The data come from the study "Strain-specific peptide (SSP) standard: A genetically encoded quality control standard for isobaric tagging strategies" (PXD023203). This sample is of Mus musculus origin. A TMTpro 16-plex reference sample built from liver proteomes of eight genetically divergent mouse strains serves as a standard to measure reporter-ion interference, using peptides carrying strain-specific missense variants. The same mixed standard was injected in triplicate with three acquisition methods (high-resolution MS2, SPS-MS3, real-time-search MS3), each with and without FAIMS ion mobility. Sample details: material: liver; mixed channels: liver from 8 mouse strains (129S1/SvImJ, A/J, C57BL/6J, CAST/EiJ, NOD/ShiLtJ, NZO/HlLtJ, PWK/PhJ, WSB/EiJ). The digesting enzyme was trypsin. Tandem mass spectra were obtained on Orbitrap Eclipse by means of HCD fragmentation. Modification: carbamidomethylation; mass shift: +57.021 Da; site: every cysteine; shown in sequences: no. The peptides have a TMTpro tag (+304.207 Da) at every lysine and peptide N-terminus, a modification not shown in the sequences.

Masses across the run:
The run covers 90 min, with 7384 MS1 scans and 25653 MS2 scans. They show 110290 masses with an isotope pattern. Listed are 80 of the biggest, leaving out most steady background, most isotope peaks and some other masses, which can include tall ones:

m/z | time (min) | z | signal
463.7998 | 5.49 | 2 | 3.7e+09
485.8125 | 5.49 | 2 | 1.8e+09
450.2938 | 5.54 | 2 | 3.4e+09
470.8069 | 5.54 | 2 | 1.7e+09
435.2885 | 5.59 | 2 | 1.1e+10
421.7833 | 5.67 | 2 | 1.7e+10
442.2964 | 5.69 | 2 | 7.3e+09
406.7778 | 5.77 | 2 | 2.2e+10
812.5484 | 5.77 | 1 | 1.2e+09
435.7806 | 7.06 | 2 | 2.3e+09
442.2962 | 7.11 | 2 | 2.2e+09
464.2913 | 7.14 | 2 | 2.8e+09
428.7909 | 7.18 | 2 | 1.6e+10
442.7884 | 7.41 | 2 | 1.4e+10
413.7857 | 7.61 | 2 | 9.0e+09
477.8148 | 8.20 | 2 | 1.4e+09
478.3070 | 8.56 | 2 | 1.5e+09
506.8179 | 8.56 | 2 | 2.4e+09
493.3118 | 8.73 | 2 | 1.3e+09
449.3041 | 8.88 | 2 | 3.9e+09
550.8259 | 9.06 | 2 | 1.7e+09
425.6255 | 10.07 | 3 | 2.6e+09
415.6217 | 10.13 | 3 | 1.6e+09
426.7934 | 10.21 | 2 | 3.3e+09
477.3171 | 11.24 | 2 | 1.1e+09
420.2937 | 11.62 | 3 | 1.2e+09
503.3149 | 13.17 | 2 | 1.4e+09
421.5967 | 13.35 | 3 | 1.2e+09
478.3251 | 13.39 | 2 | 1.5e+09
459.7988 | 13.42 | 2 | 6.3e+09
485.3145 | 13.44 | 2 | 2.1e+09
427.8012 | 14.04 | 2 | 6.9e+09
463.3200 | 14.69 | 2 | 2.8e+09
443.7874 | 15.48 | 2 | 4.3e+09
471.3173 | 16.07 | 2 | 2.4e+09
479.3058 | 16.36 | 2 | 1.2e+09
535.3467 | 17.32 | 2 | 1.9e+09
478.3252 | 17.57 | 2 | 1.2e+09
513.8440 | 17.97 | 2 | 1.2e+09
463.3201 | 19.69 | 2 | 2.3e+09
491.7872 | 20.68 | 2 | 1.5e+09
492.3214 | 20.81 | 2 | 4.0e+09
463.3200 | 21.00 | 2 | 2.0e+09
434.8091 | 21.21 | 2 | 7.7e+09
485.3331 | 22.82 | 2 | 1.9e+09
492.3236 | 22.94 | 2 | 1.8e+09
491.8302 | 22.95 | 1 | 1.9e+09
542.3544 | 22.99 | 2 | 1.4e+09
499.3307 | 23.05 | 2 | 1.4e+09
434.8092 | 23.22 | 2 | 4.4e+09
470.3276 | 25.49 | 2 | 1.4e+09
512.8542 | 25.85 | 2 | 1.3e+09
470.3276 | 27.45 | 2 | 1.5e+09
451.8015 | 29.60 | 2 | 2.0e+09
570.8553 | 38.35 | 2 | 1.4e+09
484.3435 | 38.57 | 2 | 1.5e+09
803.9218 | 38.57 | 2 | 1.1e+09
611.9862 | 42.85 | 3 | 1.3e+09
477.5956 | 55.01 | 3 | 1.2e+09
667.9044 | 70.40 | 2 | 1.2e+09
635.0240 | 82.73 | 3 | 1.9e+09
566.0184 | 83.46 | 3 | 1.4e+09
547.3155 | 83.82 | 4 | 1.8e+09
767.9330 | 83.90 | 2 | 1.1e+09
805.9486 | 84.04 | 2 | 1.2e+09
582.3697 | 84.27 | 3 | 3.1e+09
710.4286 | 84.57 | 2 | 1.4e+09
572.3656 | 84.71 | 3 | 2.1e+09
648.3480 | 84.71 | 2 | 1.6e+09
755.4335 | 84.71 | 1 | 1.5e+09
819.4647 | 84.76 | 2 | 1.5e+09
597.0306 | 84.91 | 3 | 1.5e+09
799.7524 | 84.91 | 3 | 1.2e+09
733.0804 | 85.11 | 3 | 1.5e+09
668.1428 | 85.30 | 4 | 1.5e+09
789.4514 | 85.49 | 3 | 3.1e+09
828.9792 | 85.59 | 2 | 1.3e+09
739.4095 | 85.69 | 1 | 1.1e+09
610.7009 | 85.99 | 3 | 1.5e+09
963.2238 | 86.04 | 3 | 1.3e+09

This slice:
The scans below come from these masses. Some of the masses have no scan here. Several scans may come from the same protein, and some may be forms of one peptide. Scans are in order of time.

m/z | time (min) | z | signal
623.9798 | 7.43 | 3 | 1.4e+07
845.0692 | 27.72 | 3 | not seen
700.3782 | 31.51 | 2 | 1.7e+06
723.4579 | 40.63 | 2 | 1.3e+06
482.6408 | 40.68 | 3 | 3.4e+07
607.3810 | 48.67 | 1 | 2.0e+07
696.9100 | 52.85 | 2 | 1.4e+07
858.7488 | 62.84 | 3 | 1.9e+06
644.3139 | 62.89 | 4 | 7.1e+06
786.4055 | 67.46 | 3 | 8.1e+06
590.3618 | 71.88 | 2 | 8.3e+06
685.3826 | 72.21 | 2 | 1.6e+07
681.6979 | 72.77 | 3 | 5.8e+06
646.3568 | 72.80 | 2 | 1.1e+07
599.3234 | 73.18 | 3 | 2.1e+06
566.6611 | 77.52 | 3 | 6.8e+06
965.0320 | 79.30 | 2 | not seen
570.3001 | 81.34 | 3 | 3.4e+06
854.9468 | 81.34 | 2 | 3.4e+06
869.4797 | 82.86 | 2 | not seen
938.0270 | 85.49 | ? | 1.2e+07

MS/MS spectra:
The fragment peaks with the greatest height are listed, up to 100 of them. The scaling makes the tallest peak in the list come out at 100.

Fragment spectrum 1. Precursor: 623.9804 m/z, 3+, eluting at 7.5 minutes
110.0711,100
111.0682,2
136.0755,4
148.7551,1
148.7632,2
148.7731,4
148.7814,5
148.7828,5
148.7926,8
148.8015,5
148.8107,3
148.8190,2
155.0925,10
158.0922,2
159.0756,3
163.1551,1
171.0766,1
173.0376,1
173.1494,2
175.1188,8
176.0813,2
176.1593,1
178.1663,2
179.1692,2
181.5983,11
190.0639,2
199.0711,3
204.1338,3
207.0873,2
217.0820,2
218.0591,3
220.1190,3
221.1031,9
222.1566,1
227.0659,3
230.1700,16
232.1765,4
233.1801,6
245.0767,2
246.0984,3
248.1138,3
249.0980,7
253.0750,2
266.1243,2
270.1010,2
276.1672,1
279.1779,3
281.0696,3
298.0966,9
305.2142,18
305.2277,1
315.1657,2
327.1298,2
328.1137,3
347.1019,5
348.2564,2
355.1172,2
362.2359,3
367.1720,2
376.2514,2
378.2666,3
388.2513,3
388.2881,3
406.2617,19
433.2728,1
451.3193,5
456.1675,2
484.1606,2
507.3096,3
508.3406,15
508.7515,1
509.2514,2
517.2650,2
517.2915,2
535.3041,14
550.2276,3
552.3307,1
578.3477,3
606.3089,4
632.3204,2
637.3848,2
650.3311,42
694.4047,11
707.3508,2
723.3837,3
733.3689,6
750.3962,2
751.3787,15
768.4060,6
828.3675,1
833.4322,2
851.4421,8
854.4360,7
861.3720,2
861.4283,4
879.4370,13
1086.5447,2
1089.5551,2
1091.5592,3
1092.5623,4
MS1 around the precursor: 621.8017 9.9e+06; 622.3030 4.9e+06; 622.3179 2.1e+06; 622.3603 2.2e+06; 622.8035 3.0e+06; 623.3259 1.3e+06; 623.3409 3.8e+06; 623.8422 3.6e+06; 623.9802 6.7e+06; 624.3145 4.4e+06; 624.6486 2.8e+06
Peak assignments: 110.0711 [Imm-H]; 650.3311 [b3]; 406.2617 [b1]; 305.2142 [whole tag]; 508.3406 [y2]; 751.3787 [b4]; 535.3041 [b2]; 879.4370 [b5]; 694.4047 [y4]; 298.0966 [internal-HC]; 851.4421 [a5]; 854.4360 [y5]; 733.3689 [b4-H2O]; 451.3193 [y1]; 347.1019 [internal-CGE]; 861.4283 [b5-H2O]; 227.0659 [internal-ED-H2O]; 378.2666 [a1]; 199.0711 [internal-DT-H2O]; 218.0591 [internal-CG]; 723.3837 [a4]; 507.3096 [a2]; 637.3848 [y3]; 266.1243 [internal-QH]; 484.1606 [internal-HCGE]; 367.1720 [internal-TQH]; 355.1172 [internal-HCG]; 245.0767 [internal-ED]; 217.0820 [internal-DT]; 190.0639 [internal-CG-CO]; 517.2915 [b2-H2O]; 270.1010 [internal-HC-CO]; 632.3204 [b3-H2O]; 509.2514 [b6 2+ isotope]; 508.7515 [b6 2+]
Proposed sequence: TEDTQHCGEGK 0.99

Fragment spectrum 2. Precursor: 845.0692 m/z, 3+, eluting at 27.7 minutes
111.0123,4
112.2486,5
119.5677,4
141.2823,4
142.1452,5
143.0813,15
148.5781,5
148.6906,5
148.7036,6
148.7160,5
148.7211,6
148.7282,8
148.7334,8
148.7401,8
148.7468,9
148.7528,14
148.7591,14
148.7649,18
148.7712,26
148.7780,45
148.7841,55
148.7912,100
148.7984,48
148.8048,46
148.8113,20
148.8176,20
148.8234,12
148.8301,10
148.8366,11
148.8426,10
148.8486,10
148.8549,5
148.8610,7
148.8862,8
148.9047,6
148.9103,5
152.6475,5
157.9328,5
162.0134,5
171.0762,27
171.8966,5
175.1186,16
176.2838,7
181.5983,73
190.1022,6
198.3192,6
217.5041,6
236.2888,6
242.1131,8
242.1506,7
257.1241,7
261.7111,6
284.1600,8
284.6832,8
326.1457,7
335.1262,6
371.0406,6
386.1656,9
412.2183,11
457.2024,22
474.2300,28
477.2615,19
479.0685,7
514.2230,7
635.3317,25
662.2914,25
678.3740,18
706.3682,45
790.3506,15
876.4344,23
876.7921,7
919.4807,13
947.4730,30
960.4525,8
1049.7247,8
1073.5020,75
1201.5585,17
Peak assignments: 1073.5020 [y10]; 706.3682 [b5]; 947.4730 [b8]; 474.2300 [y4]; 662.2914 [y6]; 635.3317 [b4]; 876.4344 [b7]; 457.2024 [y4-NH3]; 477.2615 [b2]; 678.3740 [a5]; 1201.5585 [y12]; 175.1186 [y1]; 790.3506 [y7]; 919.4807 [a8]; 412.2183 [internal-P(+15.99)GLQ]; 386.1656 [internal-P(+15.99)GSQ]; 960.4525 [y9]; 242.1131 [internal-GAP(+15.99)]; 284.1600 [internal-P(+15.99)GL]; 257.1241 [internal-QGA]; 514.2230 [internal-P(+15.99)GSQGA]
Proposed sequence: GDTGAP(+15.99)GAP(+15.99)GSQGAP(+15.99)GLQGMP(+15.99)GER 0.75

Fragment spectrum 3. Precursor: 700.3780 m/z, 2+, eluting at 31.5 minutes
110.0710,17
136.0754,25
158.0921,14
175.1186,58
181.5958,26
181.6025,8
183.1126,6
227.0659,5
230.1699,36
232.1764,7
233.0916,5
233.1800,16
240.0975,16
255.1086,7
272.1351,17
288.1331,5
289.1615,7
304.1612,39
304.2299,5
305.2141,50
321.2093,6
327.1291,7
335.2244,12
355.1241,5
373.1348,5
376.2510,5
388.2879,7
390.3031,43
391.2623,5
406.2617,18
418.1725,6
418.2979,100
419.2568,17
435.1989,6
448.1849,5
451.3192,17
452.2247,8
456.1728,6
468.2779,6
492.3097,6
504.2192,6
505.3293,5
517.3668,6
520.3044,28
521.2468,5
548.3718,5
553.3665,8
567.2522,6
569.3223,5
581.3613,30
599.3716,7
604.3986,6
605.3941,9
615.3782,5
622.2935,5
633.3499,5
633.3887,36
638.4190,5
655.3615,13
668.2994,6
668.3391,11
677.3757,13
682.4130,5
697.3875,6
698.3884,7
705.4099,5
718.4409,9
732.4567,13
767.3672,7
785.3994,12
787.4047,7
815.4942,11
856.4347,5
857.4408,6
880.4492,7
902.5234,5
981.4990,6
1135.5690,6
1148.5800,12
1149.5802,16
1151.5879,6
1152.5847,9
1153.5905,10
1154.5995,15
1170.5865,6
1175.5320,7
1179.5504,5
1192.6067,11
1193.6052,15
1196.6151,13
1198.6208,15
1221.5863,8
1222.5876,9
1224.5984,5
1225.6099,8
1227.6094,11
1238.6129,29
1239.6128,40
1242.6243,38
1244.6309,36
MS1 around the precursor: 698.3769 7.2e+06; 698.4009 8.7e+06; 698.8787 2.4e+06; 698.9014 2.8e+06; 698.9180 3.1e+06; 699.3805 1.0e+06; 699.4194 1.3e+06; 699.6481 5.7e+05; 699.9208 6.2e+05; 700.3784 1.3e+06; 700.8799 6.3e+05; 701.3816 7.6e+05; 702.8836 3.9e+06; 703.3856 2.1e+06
Peak assignments: 175.1186 [y1]; 305.2141 [whole tag]; 633.3887 [b3]; 520.3044 [b2]; 136.0754 [Imm-Y]; 272.1351 [y2-NH3]; 419.2568 [b1]; 158.0921 [y1-NH3]; 732.4567 [b4]; 815.4942 [b5-H2O]; 605.3941 [a3]; 452.2247 [y3]; 880.4492 [y7]; 767.3672 [y6]; 289.1615 [y2]; 981.4990 [y8]; 492.3097 [a2]; 567.2522 [y4]; 668.2994 [y5]; 435.1989 [y3-NH3]; 615.3782 [b3-H2O]; 391.2623 [a1]
Proposed sequence: NTIVTS(+27.99)YNR 0.85

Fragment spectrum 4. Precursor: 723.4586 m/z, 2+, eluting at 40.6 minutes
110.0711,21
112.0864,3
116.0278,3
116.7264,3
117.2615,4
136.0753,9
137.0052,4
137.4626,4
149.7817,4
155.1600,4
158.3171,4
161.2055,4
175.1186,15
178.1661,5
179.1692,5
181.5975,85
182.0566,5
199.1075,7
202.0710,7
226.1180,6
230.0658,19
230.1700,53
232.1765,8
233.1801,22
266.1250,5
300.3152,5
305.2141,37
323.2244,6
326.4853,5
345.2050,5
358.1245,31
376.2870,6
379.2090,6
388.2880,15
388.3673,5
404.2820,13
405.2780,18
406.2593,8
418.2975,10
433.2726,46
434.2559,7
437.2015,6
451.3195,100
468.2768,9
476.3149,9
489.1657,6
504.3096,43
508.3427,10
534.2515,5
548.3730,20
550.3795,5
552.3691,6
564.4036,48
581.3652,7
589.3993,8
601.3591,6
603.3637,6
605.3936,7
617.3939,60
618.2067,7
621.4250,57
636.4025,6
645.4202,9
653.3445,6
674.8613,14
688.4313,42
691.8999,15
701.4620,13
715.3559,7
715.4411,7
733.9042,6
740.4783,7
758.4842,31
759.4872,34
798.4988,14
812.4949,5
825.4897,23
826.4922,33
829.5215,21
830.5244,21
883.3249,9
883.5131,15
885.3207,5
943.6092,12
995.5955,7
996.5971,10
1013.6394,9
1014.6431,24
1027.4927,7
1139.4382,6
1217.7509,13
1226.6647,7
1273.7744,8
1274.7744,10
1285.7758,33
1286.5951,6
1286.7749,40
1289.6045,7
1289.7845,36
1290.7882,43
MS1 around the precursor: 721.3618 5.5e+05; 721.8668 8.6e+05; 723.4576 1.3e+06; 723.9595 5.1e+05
Peak assignments: 451.3195 [y1]; 617.3939 [b3]; 621.4250 [y3]; 564.4036 [y2]; 433.2726 [b1]; 504.3096 [b2]; 688.4313 [b4]; 305.2141 [whole tag]; 758.4842 [y4]; 825.4897 [b5]; 830.5244 [y5 isotope]; 829.5215 [y5]; 110.0711 [Imm-H]; 405.2780 [a1]; 476.3149 [a2]; 1013.6394 [y7]; 589.3993 [a3]; 995.5955 [b7]; 740.4783 [y4-H2O]; 379.2090 [internal-LAHG]; 812.4949 [y5-NH3]; 266.1250 [internal-AHG]
Proposed sequence: QALAHGLK 0.99

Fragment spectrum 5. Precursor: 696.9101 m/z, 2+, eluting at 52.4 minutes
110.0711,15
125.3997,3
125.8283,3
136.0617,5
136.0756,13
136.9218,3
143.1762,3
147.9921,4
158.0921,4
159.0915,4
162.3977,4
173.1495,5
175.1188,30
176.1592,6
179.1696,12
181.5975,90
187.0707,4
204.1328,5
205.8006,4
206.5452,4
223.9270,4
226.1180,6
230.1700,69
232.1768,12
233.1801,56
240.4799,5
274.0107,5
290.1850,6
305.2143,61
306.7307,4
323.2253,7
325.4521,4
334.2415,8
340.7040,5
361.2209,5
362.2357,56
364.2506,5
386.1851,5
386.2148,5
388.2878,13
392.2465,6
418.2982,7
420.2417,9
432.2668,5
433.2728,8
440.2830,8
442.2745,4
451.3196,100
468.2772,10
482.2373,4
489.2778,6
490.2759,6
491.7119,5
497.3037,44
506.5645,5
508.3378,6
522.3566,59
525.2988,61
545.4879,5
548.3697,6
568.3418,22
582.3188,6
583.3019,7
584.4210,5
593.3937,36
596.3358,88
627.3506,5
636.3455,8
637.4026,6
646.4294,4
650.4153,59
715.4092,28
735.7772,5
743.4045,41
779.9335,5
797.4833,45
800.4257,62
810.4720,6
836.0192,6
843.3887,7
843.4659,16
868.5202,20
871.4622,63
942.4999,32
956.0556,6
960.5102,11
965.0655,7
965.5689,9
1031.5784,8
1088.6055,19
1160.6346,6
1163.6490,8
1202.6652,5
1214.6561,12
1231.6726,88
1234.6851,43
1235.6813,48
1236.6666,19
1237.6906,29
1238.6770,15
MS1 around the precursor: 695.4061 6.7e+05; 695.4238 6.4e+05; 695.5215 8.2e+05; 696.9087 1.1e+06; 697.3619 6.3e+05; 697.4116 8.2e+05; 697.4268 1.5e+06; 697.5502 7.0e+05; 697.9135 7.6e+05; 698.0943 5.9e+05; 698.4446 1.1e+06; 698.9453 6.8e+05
Peak assignments: 451.3196 [y1]; 596.3358 [b3]; 871.4622 [b6]; 800.4257 [b5]; 525.2988 [b2]; 305.2143 [whole tag]; 650.4153 [y4]; 522.3566 [y2]; 362.2357 [b1]; 797.4833 [y5]; 497.3037 [a2]; 743.4045 [b4]; 593.3937 [y3]; 942.4999 [b7]; 715.4092 [a4]; 568.3418 [a3]; 868.5202 [y6]; 843.4659 [a6]; 136.0756 [Imm-Y]; 1031.5784 [y7]; 334.2415 [a1]
Proposed sequence: GYAFGAAK 0.99

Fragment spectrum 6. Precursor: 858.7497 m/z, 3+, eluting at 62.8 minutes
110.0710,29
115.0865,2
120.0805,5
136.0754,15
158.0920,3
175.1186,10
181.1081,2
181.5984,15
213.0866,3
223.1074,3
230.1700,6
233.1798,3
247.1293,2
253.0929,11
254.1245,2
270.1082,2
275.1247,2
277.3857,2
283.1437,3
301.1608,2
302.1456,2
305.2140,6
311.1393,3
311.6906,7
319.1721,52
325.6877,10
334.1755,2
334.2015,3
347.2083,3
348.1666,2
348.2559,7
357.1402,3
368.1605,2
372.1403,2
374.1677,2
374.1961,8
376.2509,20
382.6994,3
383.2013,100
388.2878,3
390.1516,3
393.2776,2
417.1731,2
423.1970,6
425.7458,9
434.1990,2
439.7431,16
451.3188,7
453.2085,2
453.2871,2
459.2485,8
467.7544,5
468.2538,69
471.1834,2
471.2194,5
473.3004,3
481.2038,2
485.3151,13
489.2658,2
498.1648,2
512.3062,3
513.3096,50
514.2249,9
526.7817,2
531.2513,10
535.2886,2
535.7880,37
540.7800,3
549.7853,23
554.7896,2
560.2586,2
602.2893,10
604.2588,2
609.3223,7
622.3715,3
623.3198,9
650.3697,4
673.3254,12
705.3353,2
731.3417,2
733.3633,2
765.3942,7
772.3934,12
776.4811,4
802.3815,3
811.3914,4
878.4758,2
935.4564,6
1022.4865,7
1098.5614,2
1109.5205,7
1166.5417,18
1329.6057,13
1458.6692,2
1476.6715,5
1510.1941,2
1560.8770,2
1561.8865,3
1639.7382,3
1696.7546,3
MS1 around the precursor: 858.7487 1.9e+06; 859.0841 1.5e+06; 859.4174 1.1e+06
Peak assignments: 383.2013 [b4 2+]; 468.2538 [b6 2+]; 319.1721 [y3]; 513.3096 [b2]; 110.0710 [Imm-H]; 549.7853 [b7 2+]; 376.2509 [b1]; 1166.5417 [y12]; 439.7431 [b5 2+]; 136.0754 [Imm-Y]; 485.3151 [a2]; 1329.6057 [y13]; 673.3254 [y7]; 772.3934 [y8]; 253.0929 [internal-HD]; 531.2513 [y5]; 175.1186 [y1]; 325.6877 [b3 2+]; 602.2893 [y6]; 514.2249 [y5-NH3]; 623.3198 [b8 2+]; 459.2485 [b6-H2O 2+]; 374.1961 [b4-H2O 2+]; 348.2559 [a1]; 765.3942 [b4]; 1022.4865 [y10]; 1109.5205 [y11]; 935.4564 [y9]; 423.1970 [internal-HDLG]; 305.2140 [whole tag]; 120.0805 [Imm-F]; 1476.6715 [y14]; 811.3914 [b12-H2O 2+]; 650.3697 [b3]; 283.1437 [internal-YF-CO]; 622.3715 [a3]; 1696.7546 [y16]; 390.1516 [internal-HHD]; 1639.7382 [y15]; 540.7800 [b7-H2O 2+]; 213.0866 [internal-PD]; 311.1393 [internal-YF]; 357.1402 [internal-PDGS]; 158.0920 [y1-NH3]; 733.3633 [b10 2+]; 878.4758 [b5]; 302.1456 [y3-NH3]; 270.1082 [internal-PDG]; 1098.5614 [b7]; 368.1605 [internal-GYF]; 301.1608 [y3-H2O]; 247.1293 [internal-HH-CO]; 434.1990 [y4]; 1458.6692 [y14-H2O]; 334.1755 [internal-LGY]; 275.1247 [internal-HH]; 417.1731 [y4-NH3]
Proposed sequence: AHHDLGYFYGSSYVAAPDGSR 0.99

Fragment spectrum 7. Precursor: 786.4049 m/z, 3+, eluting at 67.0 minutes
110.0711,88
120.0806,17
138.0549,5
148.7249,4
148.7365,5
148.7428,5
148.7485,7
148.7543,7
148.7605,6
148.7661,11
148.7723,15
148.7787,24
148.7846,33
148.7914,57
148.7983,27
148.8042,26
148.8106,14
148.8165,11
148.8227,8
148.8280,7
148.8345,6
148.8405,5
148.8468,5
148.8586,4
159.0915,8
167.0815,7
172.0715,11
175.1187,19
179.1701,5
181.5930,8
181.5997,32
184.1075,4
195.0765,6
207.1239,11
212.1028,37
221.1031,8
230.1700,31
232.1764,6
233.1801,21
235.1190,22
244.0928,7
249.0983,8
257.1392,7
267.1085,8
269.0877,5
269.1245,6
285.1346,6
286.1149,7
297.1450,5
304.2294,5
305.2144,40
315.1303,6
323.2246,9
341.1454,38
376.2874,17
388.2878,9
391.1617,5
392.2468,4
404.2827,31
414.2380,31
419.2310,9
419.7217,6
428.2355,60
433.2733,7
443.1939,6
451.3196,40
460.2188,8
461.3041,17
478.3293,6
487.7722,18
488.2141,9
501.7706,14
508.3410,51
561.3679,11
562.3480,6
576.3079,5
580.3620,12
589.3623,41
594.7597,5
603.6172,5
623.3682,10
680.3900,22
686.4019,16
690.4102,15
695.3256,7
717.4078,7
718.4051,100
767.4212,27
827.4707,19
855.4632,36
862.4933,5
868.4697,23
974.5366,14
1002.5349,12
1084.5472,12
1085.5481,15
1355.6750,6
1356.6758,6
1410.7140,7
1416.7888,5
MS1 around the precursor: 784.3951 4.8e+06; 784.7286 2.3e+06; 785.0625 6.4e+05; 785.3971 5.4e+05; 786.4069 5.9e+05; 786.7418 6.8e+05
Peak assignments: 718.4051 [b4]; 110.0711 [Imm-H]; 428.2355 [b5 2+]; 508.3410 [y2]; 589.3623 [b3]; 305.2144 [whole tag]; 451.3196 [y1]; 341.1454 [internal-PNE]; 212.1028 [internal-PN]; 855.4632 [b5]; 404.2827 [b1]; 767.4212 [y5]; 868.4697 [y6]; 680.3900 [y4]; 827.4707 [a5]; 120.0806 [Imm-F]; 461.3041 [b2]; 376.2874 [a1]; 690.4102 [a4]; 974.5366 [a6]; 501.7706 [b6 2+]; 1002.5349 [b6]; 561.3679 [a3]; 623.3682 [y3]; 419.2310 [b5-H2O 2+]; 488.2141 [internal-FPNE]; 249.0983 [internal-EH-H2O]; 267.1085 [internal-EH]; 244.0928 [internal-NE]; 257.1392 [internal-HF-CO]; 1356.6758 [y10 isotope]; 1355.6750 [y10]; 419.7217 [b5-NH3 2+]; 315.1303 [internal-GQE]; 285.1346 [internal-HF]; 391.1617 [internal-NEF]; 184.1075 [internal-PN-CO]
Proposed sequence: VGQEHFPNEFTSGDGK 0.99

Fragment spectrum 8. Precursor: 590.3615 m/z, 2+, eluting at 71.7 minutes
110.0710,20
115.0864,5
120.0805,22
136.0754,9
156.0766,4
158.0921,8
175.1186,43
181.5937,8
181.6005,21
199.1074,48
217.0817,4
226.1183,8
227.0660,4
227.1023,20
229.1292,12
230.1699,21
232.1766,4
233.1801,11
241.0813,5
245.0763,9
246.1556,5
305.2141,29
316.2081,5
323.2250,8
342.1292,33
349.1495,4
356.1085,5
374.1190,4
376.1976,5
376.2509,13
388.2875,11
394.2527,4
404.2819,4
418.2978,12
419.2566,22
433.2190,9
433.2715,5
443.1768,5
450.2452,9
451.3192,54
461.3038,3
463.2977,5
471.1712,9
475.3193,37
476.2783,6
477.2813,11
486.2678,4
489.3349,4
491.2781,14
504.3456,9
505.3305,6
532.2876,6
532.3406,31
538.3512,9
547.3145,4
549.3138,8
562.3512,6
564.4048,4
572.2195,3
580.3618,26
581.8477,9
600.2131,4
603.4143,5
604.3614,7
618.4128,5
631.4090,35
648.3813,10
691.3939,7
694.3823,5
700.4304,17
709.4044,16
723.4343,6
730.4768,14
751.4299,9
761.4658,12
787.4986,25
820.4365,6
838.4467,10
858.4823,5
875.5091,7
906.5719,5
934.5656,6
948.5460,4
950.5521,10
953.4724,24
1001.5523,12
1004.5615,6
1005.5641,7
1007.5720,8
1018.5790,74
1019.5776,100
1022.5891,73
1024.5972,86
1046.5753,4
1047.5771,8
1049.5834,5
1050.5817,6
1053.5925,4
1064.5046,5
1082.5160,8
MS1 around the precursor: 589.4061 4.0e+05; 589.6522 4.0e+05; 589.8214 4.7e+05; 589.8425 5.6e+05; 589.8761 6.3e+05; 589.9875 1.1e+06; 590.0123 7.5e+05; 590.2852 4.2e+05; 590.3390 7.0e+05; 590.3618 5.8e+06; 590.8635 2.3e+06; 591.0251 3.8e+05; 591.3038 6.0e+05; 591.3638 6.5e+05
Peak assignments: 175.1186 [y1]; 631.4090 [b3]; 532.3406 [b2]; 305.2141 [whole tag]; 787.4986 [b5]; 120.0805 [Imm-F]; 419.2566 [b1]; 730.4768 [b4]; 761.4658 [y7]; 229.1292 [y2-NH3]; 648.3813 [y6]; 504.3456 [a2]; 433.2190 [y4-NH3]; 581.8477 [precursor-NH3 2+]; 450.2452 [y4]; 158.0921 [y1-NH3]; 549.3138 [y5]; 934.5656 [b6]; 532.2876 [y5-NH3]; 376.1976 [y3-NH3]; 246.1556 [y2]; 906.5719 [a6]; 603.4143 [a3]
Proposed sequence: NIVVGFAR 0.99

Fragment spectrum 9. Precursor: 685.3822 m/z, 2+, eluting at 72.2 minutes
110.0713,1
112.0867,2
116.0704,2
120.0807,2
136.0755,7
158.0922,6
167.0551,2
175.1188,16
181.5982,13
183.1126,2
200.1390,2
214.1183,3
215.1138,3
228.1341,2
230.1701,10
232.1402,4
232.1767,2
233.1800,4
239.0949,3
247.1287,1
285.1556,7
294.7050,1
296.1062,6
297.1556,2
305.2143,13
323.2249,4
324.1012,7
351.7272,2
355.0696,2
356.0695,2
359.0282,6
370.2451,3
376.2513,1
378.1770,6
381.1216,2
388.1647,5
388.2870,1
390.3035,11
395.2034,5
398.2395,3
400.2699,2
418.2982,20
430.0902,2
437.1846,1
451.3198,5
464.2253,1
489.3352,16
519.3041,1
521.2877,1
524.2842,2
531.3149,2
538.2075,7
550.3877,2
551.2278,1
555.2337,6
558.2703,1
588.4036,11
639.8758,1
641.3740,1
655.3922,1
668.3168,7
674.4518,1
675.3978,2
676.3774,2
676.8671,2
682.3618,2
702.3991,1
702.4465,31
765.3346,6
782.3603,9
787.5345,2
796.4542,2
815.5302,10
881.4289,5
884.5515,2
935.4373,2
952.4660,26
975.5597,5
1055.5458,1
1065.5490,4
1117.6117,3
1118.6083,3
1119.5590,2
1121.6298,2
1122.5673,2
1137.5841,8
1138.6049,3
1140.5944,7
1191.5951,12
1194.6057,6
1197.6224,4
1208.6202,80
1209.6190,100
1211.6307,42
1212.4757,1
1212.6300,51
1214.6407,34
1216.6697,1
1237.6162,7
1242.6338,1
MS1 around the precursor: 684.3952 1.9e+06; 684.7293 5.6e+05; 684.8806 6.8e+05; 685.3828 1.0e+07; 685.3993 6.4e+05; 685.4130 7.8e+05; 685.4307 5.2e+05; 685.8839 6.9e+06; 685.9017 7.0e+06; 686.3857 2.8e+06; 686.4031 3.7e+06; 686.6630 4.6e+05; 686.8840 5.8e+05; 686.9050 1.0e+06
Peak assignments: 702.4465 [b4]; 952.4660 [y8]; 418.2982 [b1]; 175.1188 [y1]; 489.3352 [b2]; 305.2143 [whole tag]; 588.4036 [b3]; 390.3035 [a1]; 815.5302 [b5]; 782.3603 [y6]; 538.2075 [y4-NH3]; 136.0755 [Imm-Y]; 285.1556 [internal-AVN]; 668.3168 [y5]; 555.2337 [y4]; 378.1770 [y3-NH3]; 765.3346 [y6-NH3]; 158.0922 [y1-NH3]; 975.5597 [b6]; 881.4289 [y7]; 395.2034 [y3]; 388.1647 [internal-NIC]; 232.1402 [y2]; 215.1138 [y2-NH3]; 398.2395 [internal-AVNI]; 112.0867 [Imm-R-NH3]; 787.5345 [a5]; 381.1216 [internal-CYG]; 676.8671 [precursor-NH3 2+]; 935.4373 [y8-NH3]; 676.3774 [precursor-H2O 2+]; 674.4518 [a4]; 551.2278 [internal-NICY]; 437.1846 [internal-ICY]
Proposed sequence: IAVNICYGR 0.99

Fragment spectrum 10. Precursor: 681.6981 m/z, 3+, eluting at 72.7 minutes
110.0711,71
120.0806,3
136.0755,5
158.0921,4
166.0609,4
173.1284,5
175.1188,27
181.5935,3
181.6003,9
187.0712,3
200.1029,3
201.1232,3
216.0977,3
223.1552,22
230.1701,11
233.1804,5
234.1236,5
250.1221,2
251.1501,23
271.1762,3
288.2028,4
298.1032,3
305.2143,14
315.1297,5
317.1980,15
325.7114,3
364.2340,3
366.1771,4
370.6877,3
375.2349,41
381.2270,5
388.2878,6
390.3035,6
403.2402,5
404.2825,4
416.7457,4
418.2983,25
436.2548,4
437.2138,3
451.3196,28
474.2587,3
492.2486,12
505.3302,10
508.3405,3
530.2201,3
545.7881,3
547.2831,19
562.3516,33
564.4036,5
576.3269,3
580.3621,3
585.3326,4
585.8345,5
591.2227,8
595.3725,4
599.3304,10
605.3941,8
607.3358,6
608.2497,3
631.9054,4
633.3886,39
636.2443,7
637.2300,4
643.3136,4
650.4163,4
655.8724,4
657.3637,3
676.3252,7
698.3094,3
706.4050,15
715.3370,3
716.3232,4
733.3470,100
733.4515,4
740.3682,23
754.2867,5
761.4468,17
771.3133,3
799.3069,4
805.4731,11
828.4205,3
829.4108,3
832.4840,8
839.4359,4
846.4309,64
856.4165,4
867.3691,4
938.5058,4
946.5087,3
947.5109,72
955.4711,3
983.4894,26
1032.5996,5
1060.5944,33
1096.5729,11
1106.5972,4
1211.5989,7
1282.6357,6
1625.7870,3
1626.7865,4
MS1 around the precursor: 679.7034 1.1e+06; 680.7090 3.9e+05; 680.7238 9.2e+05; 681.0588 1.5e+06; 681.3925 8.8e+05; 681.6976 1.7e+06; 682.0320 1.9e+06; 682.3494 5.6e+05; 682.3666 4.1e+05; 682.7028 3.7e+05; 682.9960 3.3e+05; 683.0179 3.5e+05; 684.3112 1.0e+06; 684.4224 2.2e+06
Peak assignments: 733.3470 [y7]; 947.5109 [b7]; 110.0711 [Imm-H]; 846.4309 [y8]; 375.2349 [y3]; 633.3886 [b4]; 562.3516 [b3]; 1060.5944 [b8]; 175.1188 [y1]; 983.4894 [y9]; 418.2983 [b1]; 251.1501 [internal-LH]; 223.1552 [internal-LH-CO]; 547.2831 [y5]; 761.4468 [b5]; 305.2143 [whole tag]; 492.2486 [y9 2+]; 1096.5729 [y10]; 599.3304 [b9 2+]; 505.3302 [b2]; 832.4840 [b6]; 605.3941 [a4]; 1211.5989 [y11]; 676.3252 [y6]; 1282.6357 [y12]; 390.3035 [a1]; 315.1297 [internal-QAD]; 173.1284 [internal-SI-CO]; 1032.5996 [a8]; 288.2028 [y2]; 733.4515 [a5]; 158.0921 [y1-NH3]; 655.8724 [b10 2+]; 366.1771 [internal-DLH]; 1626.7865 [y16 isotope]; 716.3232 [y7-NH3]; 829.4108 [y8-NH3]; 715.3370 [y7-H2O]; 201.1232 [internal-SI]; 200.1029 [internal-AQ]; 1625.7870 [y16]; 364.2340 [internal-LHI]; 271.1762 [y2-NH3]; 187.0712 [internal-AD]; 216.0977 [internal-SGA]; 828.4205 [y8-H2O]; 437.2138 [internal-ADLH]
Proposed sequence: LSGAQADLHIGEGDSIR 0.99

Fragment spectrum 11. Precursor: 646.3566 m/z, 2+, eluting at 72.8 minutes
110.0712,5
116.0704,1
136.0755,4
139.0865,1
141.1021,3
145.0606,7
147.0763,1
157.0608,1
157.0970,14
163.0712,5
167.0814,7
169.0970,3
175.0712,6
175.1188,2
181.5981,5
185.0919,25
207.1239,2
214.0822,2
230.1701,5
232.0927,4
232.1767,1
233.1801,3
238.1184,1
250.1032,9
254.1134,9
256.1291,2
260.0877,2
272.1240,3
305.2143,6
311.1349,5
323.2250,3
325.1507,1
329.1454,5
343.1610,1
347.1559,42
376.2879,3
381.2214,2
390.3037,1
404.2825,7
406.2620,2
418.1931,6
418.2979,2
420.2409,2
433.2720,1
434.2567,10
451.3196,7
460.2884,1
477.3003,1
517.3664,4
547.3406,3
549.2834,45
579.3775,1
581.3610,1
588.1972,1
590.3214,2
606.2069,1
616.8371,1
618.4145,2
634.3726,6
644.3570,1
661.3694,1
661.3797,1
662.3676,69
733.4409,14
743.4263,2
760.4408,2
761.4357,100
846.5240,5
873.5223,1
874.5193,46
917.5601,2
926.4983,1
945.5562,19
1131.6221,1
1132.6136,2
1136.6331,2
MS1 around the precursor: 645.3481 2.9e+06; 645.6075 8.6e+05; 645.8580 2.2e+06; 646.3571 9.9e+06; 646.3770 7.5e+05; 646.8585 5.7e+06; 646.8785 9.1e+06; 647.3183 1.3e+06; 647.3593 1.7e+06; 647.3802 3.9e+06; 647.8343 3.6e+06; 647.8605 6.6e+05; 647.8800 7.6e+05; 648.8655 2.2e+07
Peak assignments: 761.4357 [b4]; 662.3676 [b3]; 874.5193 [b5]; 549.2834 [b2]; 347.1559 [y4]; 185.0919 [internal-PS]; 945.5562 [b6]; 157.0970 [internal-PS-CO]; 733.4409 [a4]; 434.2567 [b1]; 250.1032 [y3]; 254.1134 [internal-PSS-H2O]; 167.0814 [internal-PS-H2O]; 145.0606 [y2-H2O]; 418.1931 [y5]; 634.3726 [a3]; 175.0712 [internal-SS]; 305.2143 [whole tag]; 163.0712 [y2]; 846.5240 [a5]; 329.1454 [y4-H2O]; 232.0927 [y3-H2O]; 272.1240 [internal-PSS]; 169.0970 [internal-AP]; 141.1021 [internal-AP-CO]; 256.1291 [internal-APS]; 743.4263 [y8]; 917.5601 [a6]; 406.2620 [a1]; 238.1184 [internal-APS-H2O]; 147.0763 [internal-SS-CO]; 157.0608 [internal-SS-H2O]; 343.1610 [internal-APSS]; 644.3570 [b3-H2O]
Proposed sequence: EDLVLAPSSG 0.99

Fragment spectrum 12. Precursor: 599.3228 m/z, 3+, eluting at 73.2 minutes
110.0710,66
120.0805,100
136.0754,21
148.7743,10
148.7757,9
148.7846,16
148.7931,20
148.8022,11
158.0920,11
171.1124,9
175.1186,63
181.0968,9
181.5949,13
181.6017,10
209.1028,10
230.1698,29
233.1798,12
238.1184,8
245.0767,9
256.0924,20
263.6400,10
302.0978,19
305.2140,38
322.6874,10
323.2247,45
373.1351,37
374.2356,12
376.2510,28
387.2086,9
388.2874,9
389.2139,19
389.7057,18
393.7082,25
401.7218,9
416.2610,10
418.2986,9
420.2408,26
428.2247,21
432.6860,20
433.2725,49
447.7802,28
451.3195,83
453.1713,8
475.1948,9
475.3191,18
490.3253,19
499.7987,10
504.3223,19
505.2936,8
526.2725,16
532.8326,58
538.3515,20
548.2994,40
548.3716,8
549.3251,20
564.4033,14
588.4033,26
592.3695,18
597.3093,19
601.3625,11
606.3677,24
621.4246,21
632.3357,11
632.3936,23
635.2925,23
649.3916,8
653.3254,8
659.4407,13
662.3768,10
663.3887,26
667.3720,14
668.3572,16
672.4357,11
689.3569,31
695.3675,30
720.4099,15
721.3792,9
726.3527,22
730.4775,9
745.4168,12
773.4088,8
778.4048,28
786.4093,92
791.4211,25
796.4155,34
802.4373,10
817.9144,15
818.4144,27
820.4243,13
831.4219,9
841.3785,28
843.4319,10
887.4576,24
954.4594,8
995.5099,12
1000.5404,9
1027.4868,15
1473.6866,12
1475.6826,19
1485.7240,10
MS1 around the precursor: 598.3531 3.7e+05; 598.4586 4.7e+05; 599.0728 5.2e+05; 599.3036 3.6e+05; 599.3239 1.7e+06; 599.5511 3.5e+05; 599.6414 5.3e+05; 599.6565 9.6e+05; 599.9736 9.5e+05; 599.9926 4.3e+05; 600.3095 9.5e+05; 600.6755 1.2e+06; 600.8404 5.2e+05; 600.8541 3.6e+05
Peak assignments: 120.0805 [Imm-F]; 786.4093 [y7]; 175.1186 [y1]; 548.2994 [b2]; 305.2140 [whole tag]; 796.4155 [b4]; 689.3569 [y6]; 695.3675 [b3]; 778.4048 [b4-H2O]; 420.2408 [b1]; 393.7082 [y7 2+]; 887.4576 [y8]; 667.3720 [a3]; 632.3357 [y5]; 158.0920 [y1-NH3]; 416.2610 [y3]; 1000.5404 [y9]
Proposed sequence: S(+27.99)QFTITPGSEQIR 0.90

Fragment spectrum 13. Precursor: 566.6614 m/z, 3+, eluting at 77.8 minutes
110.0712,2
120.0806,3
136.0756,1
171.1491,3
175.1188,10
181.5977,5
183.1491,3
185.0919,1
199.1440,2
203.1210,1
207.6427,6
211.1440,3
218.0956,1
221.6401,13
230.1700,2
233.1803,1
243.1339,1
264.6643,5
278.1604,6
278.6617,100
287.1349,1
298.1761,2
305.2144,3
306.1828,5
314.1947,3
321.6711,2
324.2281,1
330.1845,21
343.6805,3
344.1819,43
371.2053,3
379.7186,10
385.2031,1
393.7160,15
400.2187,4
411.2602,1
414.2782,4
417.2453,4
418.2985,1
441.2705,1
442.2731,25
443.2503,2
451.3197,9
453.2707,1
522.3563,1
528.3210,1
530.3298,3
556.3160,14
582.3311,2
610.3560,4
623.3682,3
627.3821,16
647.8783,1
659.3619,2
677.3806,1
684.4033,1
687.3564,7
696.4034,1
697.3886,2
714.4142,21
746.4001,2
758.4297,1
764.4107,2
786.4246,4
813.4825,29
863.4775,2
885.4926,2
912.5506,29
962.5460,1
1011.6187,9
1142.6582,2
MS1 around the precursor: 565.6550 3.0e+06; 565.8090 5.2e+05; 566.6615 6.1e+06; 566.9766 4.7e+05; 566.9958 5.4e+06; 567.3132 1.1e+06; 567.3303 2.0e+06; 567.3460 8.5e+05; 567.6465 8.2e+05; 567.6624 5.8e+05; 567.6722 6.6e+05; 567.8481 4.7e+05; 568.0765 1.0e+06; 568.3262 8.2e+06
Peak assignments: 278.6617 [b2 2+]; 344.1819 [b3 2+]; 813.4825 [y7]; 912.5506 [y8]; 442.2731 [b1]; 330.1845 [internal-MVV]; 714.4142 [y6]; 627.3821 [y5]; 393.7160 [b4 2+]; 556.3160 [b2]; 221.6401 [b1 2+]; 175.1188 [y1]; 1011.6187 [y9]; 687.3564 [b3]; 417.2453 [y3]; 786.4246 [b4]; 414.2782 [a1]; 400.2187 [y3-NH3]; 610.3560 [y5-NH3]; 305.2144 [whole tag]; 183.1491 [internal-PI-CO]; 314.1947 [y5 2+]; 211.1440 [internal-PI]; 530.3298 [y4]; 171.1491 [internal-VV-CO]; 298.1761 [internal-SPI]; 659.3619 [a3]; 443.2503 [b5 2+]; 110.0712 [Imm-H]; 697.3886 [y6-NH3]; 199.1440 [internal-VV]; 885.4926 [b5]; 1142.6582 [y10]; 324.2281 [internal-PIL]; 243.1339 [internal-LE]; 185.0919 [internal-SP]; 758.4297 [a4]; 287.1349 [y2-NH3]; 411.2602 [internal-SPIL]; 385.2031 [b4-NH3 2+]; 696.4034 [y6-H2O]; 528.3210 [a2]; 453.2707 [internal-PILE]
Proposed sequence: HNMVVVSPILER 0.99

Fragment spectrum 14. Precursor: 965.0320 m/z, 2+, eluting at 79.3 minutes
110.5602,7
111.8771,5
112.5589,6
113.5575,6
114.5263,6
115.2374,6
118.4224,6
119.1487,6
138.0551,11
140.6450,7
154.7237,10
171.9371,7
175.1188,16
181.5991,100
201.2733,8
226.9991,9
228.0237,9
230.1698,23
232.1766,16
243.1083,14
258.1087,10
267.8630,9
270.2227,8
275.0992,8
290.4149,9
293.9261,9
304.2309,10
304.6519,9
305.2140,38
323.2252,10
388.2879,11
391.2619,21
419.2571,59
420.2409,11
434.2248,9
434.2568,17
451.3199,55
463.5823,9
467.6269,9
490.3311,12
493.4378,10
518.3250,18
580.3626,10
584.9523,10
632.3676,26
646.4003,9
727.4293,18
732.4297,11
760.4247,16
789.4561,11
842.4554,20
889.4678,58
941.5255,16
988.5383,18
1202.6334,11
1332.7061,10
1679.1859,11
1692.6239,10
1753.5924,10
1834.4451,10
Peak assignments: 419.2571 [b1]; 889.4678 [b5]; 451.3199 [y1]; 305.2140 [whole tag]; 632.3676 [b3]; 391.2619 [a1]; 842.4554 [y4]; 727.4293 [y3]; 518.3250 [b2]; 988.5383 [b6]; 941.5255 [y5]; 760.4247 [b4]; 490.3311 [a2]; 732.4297 [a4]; 1202.6334 [b8]; 580.3626 [y2]
Proposed sequence: NVNQEVVDFEK 0.99

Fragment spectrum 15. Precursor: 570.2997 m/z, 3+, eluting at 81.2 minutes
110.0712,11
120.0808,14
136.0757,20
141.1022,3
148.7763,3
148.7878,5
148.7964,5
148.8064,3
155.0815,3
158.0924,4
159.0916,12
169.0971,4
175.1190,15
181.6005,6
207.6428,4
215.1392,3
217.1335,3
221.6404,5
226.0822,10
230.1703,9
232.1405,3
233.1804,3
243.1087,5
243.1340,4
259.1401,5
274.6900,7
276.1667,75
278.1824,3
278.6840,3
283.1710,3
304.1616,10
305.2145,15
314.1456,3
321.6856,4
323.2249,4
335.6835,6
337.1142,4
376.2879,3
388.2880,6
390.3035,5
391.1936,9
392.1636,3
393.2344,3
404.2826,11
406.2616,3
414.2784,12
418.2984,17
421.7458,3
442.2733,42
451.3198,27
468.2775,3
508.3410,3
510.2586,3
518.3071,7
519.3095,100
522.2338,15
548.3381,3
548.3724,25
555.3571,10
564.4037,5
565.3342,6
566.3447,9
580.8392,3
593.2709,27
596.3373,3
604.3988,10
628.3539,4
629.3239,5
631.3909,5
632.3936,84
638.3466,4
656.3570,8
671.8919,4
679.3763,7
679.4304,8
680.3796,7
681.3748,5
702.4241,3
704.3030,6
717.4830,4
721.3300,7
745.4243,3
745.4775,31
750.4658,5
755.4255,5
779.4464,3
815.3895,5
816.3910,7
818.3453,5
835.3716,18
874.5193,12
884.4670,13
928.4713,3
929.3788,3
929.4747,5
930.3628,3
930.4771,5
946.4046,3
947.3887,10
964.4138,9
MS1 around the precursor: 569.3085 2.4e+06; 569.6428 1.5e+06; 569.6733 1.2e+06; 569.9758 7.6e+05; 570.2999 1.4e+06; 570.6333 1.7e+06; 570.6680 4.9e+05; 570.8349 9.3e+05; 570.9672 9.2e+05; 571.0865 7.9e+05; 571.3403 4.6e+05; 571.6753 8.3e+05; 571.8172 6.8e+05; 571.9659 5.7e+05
Peak assignments: 519.3095 [b2]; 632.3936 [b3]; 276.1667 [y2]; 745.4775 [b4]; 593.2709 [y5]; 835.3716 [y7]; 522.2338 [y4]; 175.1190 [y1]; 305.2145 [whole tag]; 874.5193 [b5]; 404.2826 [b1]; 947.3887 [y8-NH3]; 604.3988 [a3]; 391.1936 [y3]; 964.4138 [y8]; 721.3300 [y6]; 704.3030 [y6-NH3]; 259.1401 [y2-NH3]; 818.3453 [y7-NH3]; 243.1087 [internal-NQ]; 243.1340 [internal-LE]; 158.0924 [y1-NH3]; 717.4830 [a4]; 215.1392 [internal-LE-CO]; 376.2879 [a1]; 314.1456 [internal-NQA]; 946.4046 [y8-H2O]
Proposed sequence: VDILENQAMDTR 0.99

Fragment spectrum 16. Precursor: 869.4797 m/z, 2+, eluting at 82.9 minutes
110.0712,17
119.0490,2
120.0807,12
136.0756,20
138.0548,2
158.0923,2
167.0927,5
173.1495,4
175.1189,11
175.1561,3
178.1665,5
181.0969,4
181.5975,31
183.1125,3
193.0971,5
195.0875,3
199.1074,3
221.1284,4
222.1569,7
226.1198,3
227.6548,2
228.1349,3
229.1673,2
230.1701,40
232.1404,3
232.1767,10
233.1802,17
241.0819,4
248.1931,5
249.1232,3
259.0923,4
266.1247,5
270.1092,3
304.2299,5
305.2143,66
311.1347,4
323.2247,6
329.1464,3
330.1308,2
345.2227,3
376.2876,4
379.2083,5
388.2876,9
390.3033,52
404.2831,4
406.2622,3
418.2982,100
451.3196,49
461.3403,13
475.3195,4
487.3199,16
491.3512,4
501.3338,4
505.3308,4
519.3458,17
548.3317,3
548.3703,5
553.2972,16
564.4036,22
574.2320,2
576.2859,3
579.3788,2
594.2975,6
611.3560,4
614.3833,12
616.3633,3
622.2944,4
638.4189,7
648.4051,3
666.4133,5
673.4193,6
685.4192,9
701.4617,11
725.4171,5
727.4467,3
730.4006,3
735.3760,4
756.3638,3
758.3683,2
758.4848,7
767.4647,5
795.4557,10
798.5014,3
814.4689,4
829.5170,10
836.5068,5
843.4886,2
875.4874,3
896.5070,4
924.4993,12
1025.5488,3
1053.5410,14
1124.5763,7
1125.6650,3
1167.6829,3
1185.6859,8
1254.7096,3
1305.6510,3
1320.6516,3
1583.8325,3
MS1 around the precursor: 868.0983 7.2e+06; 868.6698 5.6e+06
Peak assignments: 418.2982 [b1]; 305.2143 [whole tag]; 390.3033 [a1]; 451.3196 [y1]; 136.0756 [Imm-Y]; 519.3458 [b2]; 1053.5410 [b6]; 120.0807 [Imm-F]; 924.4993 [b5]; 614.3833 [y2]; 795.4557 [b4]; 685.4192 [y3]; 638.4189 [a3]; 1124.5763 [b7]; 666.4133 [b3]; 767.4647 [a4]; 814.4689 [y4]; 501.3338 [b2-H2O]; 491.3512 [a2]; 896.5070 [a5]; 1025.5488 [a6]; 648.4051 [b3-H2O]; 1320.6516 [y8]; 330.1308 [internal-EEA]
Proposed sequence: LTFEEEAYK 0.99

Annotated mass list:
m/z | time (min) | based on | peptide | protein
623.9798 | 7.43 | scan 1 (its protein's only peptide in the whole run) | TEDTQHCGEGK | Slc38a3 (rests on one peptide)
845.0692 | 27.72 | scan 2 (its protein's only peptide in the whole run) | GDTGAP(+15.99)GAP(+15.99)GSQGAP(+15.99)GLQGMP(+15.99)GER (uncertain) | Col1a1, if the peptide is right (rests on one peptide)
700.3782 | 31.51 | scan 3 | NTIVTS(+27.99)YNR | Aco2
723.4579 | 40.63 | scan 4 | QALAHGLK | Aco2
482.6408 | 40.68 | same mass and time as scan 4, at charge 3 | QALAHGLK | Aco2
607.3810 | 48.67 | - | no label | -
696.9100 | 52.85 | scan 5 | GYAFGAAK | Upb1
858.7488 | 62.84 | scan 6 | AHHDLGYFYGSSYVAAPDGSR | Upb1
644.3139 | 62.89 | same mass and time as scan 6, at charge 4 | AHHDLGYFYGSSYVAAPDGSR | Upb1
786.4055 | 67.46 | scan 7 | VGQEHFPNEFTSGDGK | Upb1
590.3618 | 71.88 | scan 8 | NIVVGFAR | Pccb
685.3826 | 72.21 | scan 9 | IAVNICYGR | Upb1
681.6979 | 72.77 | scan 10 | LSGAQADLHIGEGDSIR | Ethe1
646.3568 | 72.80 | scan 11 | EDLVLAPSSG | Upb1
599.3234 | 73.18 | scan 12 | S(+27.99)QFTITPGSEQIR | Aco2
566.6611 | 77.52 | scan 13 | HNMVVVSPILER | Upb1
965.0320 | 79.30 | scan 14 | NVNQEVVDFEK | Htatip2
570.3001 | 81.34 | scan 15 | VDILENQAMDTR | Gstm2
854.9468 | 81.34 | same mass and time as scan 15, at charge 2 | VDILENQAMDTR | Gstm2
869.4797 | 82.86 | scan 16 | LTFEEEAYK | Htatip2
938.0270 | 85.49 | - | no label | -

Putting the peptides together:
- Scans 3, 4 and 12: 3 peptides of Aconitate hydratase, mitochondrial (Aco2, Q99KI0). These scans cover residues 402-409, 412-424 and 466-474 of its 780 residues.
- Scans 5, 6, 7, 9, 11 and 13: 6 peptides of Beta-ureidopropionase (Upb1, Q8VC97). These scans cover residues 56-63, 158-169, 228-236, 289-304, 306-326 and 384-393 of its 393 residues.
- Scans 14 and 16: 2 peptides of Protein HTATIP2 (Htatip2, Q9Z2G9). These scans cover residues 55-74 of its 242 residues.